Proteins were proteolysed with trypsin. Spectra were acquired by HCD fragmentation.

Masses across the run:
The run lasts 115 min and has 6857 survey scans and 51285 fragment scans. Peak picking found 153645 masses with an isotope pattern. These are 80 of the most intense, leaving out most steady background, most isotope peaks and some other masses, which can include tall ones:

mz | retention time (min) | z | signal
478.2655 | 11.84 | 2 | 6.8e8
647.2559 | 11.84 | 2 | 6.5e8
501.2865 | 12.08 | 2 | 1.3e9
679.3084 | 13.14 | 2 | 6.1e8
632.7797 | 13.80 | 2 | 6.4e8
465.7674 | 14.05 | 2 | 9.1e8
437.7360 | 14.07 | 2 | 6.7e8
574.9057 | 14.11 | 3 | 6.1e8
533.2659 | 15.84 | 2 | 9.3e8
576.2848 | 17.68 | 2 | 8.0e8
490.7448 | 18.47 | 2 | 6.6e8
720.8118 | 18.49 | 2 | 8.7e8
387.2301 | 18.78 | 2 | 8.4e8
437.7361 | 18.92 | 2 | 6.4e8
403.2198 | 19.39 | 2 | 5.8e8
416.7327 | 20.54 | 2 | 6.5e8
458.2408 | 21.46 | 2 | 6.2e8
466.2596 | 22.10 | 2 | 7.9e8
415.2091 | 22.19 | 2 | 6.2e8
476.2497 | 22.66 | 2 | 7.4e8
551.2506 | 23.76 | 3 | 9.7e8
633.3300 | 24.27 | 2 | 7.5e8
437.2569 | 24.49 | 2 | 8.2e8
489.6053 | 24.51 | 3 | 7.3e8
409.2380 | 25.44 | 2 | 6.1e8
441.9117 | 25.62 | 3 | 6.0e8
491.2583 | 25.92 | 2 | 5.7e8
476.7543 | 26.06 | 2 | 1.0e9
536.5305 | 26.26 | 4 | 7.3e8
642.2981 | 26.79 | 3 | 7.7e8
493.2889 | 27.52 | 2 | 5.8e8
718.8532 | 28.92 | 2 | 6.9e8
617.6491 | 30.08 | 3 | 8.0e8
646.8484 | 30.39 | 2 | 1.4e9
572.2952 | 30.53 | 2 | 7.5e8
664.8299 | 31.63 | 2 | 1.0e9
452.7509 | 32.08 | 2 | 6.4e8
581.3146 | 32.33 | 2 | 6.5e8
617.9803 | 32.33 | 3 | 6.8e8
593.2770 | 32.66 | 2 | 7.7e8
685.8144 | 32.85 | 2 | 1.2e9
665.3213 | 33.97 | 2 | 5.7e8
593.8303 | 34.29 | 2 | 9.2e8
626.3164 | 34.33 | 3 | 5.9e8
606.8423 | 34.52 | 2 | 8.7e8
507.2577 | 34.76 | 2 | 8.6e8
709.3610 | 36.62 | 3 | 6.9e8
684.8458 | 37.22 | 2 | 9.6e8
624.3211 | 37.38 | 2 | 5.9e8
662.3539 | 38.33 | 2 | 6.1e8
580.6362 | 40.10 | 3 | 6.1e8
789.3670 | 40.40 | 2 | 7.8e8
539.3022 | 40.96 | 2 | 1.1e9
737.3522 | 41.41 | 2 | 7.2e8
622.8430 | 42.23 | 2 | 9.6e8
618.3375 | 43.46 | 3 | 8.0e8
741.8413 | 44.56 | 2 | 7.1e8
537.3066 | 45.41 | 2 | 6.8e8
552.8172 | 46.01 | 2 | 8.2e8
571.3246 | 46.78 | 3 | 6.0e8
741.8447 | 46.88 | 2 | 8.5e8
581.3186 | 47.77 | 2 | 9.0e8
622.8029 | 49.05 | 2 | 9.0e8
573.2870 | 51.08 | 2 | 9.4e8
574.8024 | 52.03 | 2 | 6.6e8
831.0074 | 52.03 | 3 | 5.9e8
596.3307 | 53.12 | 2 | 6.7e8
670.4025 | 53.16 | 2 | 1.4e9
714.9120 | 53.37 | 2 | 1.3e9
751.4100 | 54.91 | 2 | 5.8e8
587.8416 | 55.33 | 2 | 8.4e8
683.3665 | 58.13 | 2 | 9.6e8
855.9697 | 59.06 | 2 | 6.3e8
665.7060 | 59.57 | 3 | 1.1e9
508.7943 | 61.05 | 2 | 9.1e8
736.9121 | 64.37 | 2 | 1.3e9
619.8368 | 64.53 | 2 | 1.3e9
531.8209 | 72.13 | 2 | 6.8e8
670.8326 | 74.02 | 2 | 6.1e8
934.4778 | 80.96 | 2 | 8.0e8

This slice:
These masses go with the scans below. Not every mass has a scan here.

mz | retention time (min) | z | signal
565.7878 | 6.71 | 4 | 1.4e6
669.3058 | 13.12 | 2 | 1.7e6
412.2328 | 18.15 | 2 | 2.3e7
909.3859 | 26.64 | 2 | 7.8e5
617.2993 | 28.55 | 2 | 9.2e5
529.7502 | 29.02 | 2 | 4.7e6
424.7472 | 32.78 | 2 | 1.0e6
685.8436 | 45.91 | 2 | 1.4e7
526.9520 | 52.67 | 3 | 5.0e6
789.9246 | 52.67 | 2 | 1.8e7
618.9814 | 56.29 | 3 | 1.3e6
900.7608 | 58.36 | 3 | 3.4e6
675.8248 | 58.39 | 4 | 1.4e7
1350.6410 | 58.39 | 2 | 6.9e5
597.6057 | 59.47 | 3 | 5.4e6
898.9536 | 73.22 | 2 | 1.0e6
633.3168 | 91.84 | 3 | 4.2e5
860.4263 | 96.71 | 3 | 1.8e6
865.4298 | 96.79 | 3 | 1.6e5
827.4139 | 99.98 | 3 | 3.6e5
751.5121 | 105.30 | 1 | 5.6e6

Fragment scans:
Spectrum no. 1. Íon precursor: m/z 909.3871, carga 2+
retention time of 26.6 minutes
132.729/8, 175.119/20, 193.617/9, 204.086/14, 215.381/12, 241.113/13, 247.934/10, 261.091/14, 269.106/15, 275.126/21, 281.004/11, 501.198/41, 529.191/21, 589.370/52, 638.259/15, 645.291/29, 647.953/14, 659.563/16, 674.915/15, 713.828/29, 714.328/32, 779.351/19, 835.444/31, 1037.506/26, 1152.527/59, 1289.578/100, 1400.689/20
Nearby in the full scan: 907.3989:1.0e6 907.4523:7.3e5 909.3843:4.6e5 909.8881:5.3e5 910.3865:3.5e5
Ranked matches:
1. MEMHHDSDMDTTLVR (very high)
Identified fragments: 175.119: y1, 241.113: int(MH-CO), 261.091: b2, 269.106: int(MH), 275.126: int(HH), 501.198: a4, 529.191: b4, 589.370: y5, 645.291: y11++, 713.828: y12++, 714.328: y12++ isotope, 779.351: y13++, 835.444: y7, 1037.506: y9, 1152.527: y10, 1289.578: y11

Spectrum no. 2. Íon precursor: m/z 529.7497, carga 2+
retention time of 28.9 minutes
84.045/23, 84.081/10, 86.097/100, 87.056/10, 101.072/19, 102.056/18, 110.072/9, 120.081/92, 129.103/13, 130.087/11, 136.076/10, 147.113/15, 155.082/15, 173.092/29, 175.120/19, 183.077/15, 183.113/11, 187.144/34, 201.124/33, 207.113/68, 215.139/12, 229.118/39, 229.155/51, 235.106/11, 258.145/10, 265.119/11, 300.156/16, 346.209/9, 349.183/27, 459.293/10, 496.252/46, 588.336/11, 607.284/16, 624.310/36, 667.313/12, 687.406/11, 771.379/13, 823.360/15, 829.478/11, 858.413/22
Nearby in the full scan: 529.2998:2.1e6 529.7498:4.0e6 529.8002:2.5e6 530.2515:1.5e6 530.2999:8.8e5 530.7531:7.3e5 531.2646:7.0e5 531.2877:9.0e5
Ranked matches:
1. EASFQFSSR (very high)
Identified fragments: 84.045: imm(E-H2O), 101.072: imm(Q), 102.056: a1, 120.081: imm(F), 173.092: a2, 175.120: y1, 183.077: b2-H2O, 349.183: y3, 496.252: y4, 607.284: y5-NH3, 624.310: y5, 771.379: y6, 858.413: y7

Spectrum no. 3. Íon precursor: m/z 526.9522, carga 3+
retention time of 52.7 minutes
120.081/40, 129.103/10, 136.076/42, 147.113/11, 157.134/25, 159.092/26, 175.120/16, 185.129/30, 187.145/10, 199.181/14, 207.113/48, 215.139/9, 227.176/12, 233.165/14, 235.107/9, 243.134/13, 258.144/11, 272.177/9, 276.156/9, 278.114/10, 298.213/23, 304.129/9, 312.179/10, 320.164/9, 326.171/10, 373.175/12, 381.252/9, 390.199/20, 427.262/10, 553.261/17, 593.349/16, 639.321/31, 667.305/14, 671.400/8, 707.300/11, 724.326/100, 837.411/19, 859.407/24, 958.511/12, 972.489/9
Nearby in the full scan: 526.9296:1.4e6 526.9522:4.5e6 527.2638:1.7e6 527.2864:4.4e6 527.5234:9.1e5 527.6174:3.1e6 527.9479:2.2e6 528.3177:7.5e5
Ranked matches:
1. LAILETTIGNYNEK (very high)
Identified fragments: 129.103: y1-H2O, 136.076: imm(Y), 147.113: y1, 157.134: a2, 185.129: b2, 187.145: int(TI-CO), 199.181: int(IL-CO), 215.139: int(TI), 227.176: int(IL), 243.134: int(LE), 258.144: y2-H2O, 276.156: y2, 278.114: int(NY), 298.213: b3, 373.175: y3-NH3, 390.199: y3, 553.261: y4, 667.305: y5, 707.300: y6-NH3, 724.326: y6, 837.411: y7

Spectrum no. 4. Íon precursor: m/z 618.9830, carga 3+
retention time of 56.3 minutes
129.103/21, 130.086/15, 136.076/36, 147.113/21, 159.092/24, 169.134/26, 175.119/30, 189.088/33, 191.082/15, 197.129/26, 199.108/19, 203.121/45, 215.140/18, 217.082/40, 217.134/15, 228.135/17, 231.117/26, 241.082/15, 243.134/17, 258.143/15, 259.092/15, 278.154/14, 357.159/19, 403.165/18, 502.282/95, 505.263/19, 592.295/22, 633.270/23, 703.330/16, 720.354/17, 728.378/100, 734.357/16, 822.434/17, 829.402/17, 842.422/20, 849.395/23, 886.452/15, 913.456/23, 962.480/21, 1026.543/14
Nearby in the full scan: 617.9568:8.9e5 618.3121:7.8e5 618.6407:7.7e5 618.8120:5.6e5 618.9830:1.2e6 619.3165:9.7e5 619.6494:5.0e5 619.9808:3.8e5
Ranked matches:
1. MVLEC[Carbamidomethyl]PVLANPEPMVR (very high)
Identified fragments: 169.134: int(PV-CO), 175.119: y1, 197.129: int(PV), 231.117: b2, 243.134: y4-NH3++, 357.159: int(C[Carbamidomethyl]PV), 403.165: int(LEC[Carbamidomethyl]), 502.282: y4, 505.263: y9-NH3++, 633.270: b5, 728.378: y6, 829.402: b7, 842.422: y7, 913.456: y8, 1026.543: y9

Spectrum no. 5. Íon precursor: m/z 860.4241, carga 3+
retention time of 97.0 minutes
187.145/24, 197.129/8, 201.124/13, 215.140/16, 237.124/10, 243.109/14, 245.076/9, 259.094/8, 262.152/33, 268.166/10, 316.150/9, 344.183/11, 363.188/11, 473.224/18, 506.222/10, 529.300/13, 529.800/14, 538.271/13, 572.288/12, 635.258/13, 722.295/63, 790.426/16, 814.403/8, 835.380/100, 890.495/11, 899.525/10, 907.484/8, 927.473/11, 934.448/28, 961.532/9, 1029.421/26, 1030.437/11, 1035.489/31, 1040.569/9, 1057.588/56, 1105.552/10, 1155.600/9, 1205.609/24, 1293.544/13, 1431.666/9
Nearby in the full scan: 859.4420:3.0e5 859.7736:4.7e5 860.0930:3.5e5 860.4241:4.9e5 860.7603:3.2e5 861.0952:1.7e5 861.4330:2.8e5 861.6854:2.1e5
Ranked matches:
1. TLEEVNQLLDSMGLTVLSEEDSR picked at isotope +1 (very high)
Identified fragments: 187.145: a2, 197.129: b2-H2O, 201.124: int(TV), 215.140: b2, 243.109: int(NQ), 245.076: int(ED), 259.094: int(EE), 262.152: y2, 316.150: int(LDS), 344.183: b3, 473.224: b4, 506.222: y4, 572.288: b5, 635.258: y5, 722.295: y6, 814.403: b7, 835.380: y7, 927.473: b8, 934.448: y8, 1035.489: y9, 1040.569: b9, 1155.600: b10, 1205.609: y11

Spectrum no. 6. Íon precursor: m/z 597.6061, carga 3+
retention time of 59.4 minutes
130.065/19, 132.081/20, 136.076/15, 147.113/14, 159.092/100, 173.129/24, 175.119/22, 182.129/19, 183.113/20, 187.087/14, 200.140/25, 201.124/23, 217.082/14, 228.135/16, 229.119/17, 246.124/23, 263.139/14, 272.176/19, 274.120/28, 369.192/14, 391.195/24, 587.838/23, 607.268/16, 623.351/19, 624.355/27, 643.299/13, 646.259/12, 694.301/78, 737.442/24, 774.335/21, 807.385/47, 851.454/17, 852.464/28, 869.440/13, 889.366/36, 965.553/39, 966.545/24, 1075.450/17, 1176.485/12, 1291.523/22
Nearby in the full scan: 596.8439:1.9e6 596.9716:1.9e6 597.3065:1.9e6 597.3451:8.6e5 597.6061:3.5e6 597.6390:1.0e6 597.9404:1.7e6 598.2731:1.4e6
Ranked matches:
1. LSWLDTWDMC[Carbamidomethyl]HAQK (very high)
Identified fragments: 147.113: y1, 159.092: imm(W), 173.129: a2, 183.113: b2-H2O, 201.124: b2, 229.119: int(LD), 246.124: int(SW-CO), 274.120: int(SW), 369.192: b3-H2O, 643.299: y5, 646.259: y10++, 774.335: y6, 889.366: y7, 1075.450: y8, 1176.485: y9, 1291.523: y10
Likely also present: TDGPTVINALISTDSER (3+), giving 175.119: y1, 217.082: b2, 391.195: y3, 607.268: y5, 694.301: y6, 807.385: y7, 869.440: b9

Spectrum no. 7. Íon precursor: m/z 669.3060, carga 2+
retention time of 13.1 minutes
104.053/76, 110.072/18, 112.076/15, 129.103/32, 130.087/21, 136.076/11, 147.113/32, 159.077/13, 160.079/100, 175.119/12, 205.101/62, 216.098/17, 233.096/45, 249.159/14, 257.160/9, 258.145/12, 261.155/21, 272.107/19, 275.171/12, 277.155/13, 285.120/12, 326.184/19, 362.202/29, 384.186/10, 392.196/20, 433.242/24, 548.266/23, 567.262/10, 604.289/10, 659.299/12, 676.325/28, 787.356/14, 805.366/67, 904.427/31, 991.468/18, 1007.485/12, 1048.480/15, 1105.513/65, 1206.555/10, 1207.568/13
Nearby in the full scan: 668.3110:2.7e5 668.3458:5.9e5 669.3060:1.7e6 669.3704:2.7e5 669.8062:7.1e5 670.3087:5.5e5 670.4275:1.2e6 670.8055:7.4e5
Ranked matches:
1. MTGGSVEQDASQK (very high)
Identified fragments: 104.053: imm(M), 129.103: y1-H2O, 130.087: y1-NH3, 147.113: y1, 159.077: int(TG), 205.101: a2, 216.098: int(SQ), 233.096: b2, 257.160: y2-H2O, 258.145: y2-NH3, 272.107: b3-H2O, 275.171: y2, 362.202: y3, 433.242: y4, 548.266: y5, 659.299: y6-NH3, 676.325: y6, 787.356: y7-H2O, 805.366: y7, 904.427: y8, 991.468: y9, 1048.480: y10, 1105.513: y11, 1206.555: y12, 1207.568: y12 isotope

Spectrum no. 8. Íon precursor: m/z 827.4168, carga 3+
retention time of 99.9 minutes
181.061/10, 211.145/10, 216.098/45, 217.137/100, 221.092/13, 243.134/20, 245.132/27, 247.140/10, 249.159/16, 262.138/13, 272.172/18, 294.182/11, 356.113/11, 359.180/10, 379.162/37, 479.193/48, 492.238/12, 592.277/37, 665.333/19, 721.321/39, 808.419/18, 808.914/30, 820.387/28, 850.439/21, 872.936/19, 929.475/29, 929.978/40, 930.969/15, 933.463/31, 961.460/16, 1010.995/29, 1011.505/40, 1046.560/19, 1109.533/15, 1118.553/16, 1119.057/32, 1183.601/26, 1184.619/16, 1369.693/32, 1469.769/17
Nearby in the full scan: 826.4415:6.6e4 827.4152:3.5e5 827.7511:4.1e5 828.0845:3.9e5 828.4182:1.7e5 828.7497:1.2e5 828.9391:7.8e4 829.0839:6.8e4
Ranked matches:
1. LMSQYIEFVADHLLVELGC[Carbamidomethyl]DK (very high)
Identified fragments: 216.098: int(SQ), 217.137: a2, 243.134: int(IE), 245.132: b2, 262.138: y2, 379.162: int(SQY), 479.193: y4, 592.277: y5, 721.321: y6, 808.419: y14++, 808.914: y14++ isotope, 820.387: y7, 872.936: y15++, 929.475: y16++, 929.978: y16++ isotope, 933.463: y8, 1010.995: y17++, 1011.505: y17++ isotope, 1046.560: y9, 1109.533: y19-H2O++, 1118.553: y19++, 1119.057: y19++ isotope, 1183.601: y10, 1369.693: y12

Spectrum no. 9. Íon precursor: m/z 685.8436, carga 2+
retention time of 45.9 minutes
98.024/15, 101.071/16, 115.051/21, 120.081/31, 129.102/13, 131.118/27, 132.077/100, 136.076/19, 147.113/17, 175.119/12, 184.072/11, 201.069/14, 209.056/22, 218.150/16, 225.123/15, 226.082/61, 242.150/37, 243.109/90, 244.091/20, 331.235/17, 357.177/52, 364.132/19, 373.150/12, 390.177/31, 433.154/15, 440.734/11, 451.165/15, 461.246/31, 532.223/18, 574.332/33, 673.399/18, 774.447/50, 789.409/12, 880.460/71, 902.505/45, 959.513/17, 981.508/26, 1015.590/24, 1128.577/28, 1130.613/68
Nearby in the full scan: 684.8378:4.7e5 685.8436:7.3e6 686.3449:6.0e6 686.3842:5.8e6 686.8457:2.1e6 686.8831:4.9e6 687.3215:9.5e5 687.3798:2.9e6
Ranked matches:
1. NQFTPCYSVLAK (very high)
Identified fragments: 101.071: imm(Q), 120.081: imm(F), 129.102: y1-H2O, 136.076: imm(Y), 147.113: y1, 218.150: y2, 226.082: b2-NH3, 243.109: b2, 331.235: y3, 364.132: int(PCY), 373.150: b3-NH3, 390.177: b3, 440.734: y8++, 451.165: int(PCYS), 880.460: y8, 981.508: y9, 1128.577: y10

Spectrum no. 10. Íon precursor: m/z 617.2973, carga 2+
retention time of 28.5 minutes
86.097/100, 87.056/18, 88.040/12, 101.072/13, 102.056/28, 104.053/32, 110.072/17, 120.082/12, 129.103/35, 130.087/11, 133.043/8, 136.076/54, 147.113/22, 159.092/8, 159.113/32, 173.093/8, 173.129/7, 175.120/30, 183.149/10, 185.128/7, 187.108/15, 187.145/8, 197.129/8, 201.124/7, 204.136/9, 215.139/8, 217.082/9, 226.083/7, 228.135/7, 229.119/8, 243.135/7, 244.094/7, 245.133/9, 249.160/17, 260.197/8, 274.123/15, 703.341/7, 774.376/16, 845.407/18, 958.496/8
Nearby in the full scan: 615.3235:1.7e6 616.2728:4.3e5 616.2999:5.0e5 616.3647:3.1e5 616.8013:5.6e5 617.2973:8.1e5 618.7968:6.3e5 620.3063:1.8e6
Ranked matches:
1. SVEEEVEIDGK (high)
Identified fragments: 86.097: imm(L/I), 88.040: imm(D), 102.056: imm(E), 129.103: y1-H2O, 130.087: y1-NH3, 147.113: y1, 159.113: a2, 187.108: b2, 204.136: y2

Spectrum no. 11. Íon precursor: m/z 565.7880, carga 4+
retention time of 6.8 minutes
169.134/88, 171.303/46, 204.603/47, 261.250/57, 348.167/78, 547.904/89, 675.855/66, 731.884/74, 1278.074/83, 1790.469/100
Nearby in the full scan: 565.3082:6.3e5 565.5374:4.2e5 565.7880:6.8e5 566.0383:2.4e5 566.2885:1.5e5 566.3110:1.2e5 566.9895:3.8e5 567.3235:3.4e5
Ranked matches: not identified

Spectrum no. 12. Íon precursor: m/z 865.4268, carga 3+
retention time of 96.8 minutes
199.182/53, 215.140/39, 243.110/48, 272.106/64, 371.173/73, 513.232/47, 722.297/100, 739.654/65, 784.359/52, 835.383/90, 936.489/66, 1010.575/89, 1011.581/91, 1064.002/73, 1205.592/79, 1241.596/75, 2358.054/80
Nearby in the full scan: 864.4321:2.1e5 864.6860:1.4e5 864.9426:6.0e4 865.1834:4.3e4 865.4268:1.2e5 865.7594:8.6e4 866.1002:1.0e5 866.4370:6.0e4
Ranked matches:
1. TLEEVNQLLDSM[Oxidation]GLTVLSEEDSR (low)
Identified fragments: 215.140: b2, 722.297: y6, 835.383: y7, 1205.592: y11

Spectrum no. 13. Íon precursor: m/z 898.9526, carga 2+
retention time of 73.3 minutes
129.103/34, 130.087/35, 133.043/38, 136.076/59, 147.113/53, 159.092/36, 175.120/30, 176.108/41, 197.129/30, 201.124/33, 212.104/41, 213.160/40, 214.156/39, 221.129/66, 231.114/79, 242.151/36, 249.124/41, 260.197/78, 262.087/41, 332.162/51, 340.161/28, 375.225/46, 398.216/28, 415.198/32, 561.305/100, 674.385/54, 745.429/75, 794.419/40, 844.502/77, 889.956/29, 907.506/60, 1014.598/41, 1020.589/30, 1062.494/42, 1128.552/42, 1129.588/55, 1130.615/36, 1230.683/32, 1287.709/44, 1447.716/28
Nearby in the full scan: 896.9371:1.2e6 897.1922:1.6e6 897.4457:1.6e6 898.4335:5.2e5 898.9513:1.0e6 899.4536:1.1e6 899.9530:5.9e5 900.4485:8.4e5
Ranked matches:
1. FTTC[Carbamidomethyl]GTDGIVALWDLK (very high)
Identified fragments: 129.103: y1-H2O, 130.087: y1-NH3, 133.043: imm(C(cam)), 147.113: y1, 159.092: imm(W), 213.160: int(IV), 221.129: a2, 231.114: b2-H2O, 249.124: b2, 260.197: y2, 262.087: int(TC[Carbamidomethyl]), 332.162: b3-H2O, 375.225: y3, 415.198: int(LWD), 561.305: y4, 674.385: y5, 745.429: y6, 844.502: y7, 889.956: precursor-H2O++, 1014.598: y9, 1230.683: y11, 1287.709: y12, 1447.716: y13

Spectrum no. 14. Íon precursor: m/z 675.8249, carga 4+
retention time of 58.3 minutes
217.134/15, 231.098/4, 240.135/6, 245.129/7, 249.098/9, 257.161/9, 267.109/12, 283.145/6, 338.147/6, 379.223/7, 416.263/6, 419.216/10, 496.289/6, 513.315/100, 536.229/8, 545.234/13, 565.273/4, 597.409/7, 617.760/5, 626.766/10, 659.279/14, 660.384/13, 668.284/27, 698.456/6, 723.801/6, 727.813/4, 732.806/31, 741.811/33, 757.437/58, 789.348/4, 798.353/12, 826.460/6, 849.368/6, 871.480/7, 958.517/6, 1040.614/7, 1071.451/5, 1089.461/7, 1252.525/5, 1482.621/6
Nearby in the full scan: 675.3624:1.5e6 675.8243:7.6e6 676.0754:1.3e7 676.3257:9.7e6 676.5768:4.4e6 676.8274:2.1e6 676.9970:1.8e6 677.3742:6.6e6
Ranked matches:
1. EHAVQHEEEYTELFSNPFPAAVR (very high)
Identified fragments: 217.134: int(PF-CO), 231.098: int(TE), 240.135: int(PAA), 245.129: int(PF), 249.098: b2-H2O, 257.161: y5++, 267.109: b2, 338.147: b3, 379.223: y7++, 416.263: y4, 496.289: y5-NH3, 513.315: y5, 536.229: b9-H2O++, 545.234: b9++, 565.273: b5, 617.760: b10-H2O++, 626.766: b10++, 660.384: y6, 668.284: b11-H2O++, 732.806: b12-H2O++, 741.811: b12++, 757.437: y7, 789.348: b13-H2O++, 798.353: b13++, 871.480: y8, 958.517: y9, 1071.451: b9-H2O, 1089.461: b9, 1252.525: b10, 1482.621: b12

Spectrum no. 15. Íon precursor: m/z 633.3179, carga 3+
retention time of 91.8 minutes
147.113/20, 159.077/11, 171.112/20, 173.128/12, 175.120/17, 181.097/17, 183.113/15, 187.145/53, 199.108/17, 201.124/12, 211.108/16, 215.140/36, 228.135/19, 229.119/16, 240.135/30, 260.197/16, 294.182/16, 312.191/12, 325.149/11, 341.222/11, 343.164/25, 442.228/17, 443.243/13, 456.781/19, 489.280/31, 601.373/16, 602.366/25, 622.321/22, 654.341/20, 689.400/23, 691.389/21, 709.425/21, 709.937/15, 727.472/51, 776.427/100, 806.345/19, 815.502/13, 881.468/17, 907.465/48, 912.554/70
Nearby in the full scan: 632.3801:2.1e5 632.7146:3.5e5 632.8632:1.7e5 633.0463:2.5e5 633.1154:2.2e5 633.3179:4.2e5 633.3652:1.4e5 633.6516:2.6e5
Ranked matches:
1. ASVADEFGTLMSSLNSLR (high)
Identified fragments: 159.077: b2, 175.120: y1, 240.135: b3-H2O, 489.280: y4, 602.366: y5, 654.341: y12-H2O++, 689.400: y6, 776.427: y7, 907.465: y8

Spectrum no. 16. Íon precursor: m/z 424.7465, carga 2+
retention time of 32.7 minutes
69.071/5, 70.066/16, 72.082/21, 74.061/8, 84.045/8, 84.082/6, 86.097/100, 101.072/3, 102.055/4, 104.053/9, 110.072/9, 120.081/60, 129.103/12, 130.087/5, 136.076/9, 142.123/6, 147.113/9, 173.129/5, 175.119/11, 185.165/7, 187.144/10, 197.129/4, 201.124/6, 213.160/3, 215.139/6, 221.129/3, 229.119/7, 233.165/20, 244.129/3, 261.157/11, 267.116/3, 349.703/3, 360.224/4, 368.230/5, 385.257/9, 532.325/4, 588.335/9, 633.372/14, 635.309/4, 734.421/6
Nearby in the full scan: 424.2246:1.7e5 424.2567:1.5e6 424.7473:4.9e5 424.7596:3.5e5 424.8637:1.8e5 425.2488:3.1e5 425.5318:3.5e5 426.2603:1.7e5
Ranked matches:
1. FIDIVNK (low)
Identified fragments: 72.082: imm(V), 84.082: imm(K-NH3), 86.097: imm(L/I), 120.081: imm(F), 129.103: y1-H2O, 130.087: y1-NH3, 147.113: y1, 185.165: int(IV-CO), 201.124: int(ID-CO), 213.160: int(IV), 229.119: int(ID), 233.165: a2, 244.129: y2-NH3, 261.157: b2, 360.224: y3, 588.335: b5

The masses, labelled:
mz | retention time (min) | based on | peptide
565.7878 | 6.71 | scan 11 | unknown
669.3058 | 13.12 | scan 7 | MTGGSVEQDASQK
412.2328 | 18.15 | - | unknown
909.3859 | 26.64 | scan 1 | MEMHHDSDMDTTLVR
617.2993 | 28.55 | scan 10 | SVEEEVEIDGK
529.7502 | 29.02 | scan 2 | EASFQFSSR
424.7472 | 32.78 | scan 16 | FIDIVNK (uncertain)
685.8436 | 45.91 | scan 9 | NQFTPCYSVLAK
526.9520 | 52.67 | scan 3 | LAILETTIGNYNEK
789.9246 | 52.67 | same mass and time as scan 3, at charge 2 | LAILETTIGNYNEK
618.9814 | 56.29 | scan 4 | MVLEC[Carbamidomethyl]PVLANPEPMVR
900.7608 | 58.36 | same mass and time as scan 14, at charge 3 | EHAVQHEEEYTELFSNPFPAAVR
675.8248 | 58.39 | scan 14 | EHAVQHEEEYTELFSNPFPAAVR
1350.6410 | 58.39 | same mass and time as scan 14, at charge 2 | EHAVQHEEEYTELFSNPFPAAVR
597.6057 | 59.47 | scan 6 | LSWLDTWDMC[Carbamidomethyl]HAQK
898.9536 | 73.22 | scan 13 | FTTC[Carbamidomethyl]GTDGIVALWDLK
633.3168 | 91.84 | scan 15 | ASVADEFGTLMSSLNSLR
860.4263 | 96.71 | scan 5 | TLEEVNQLLDSMGLTVLSEEDSR picked at isotope +1
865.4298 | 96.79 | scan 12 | TLEEVNQLLDSM[Oxidation]GLTVLSEEDSR (uncertain)
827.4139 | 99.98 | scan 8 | LMSQYIEFVADHLLVELGC[Carbamidomethyl]DK
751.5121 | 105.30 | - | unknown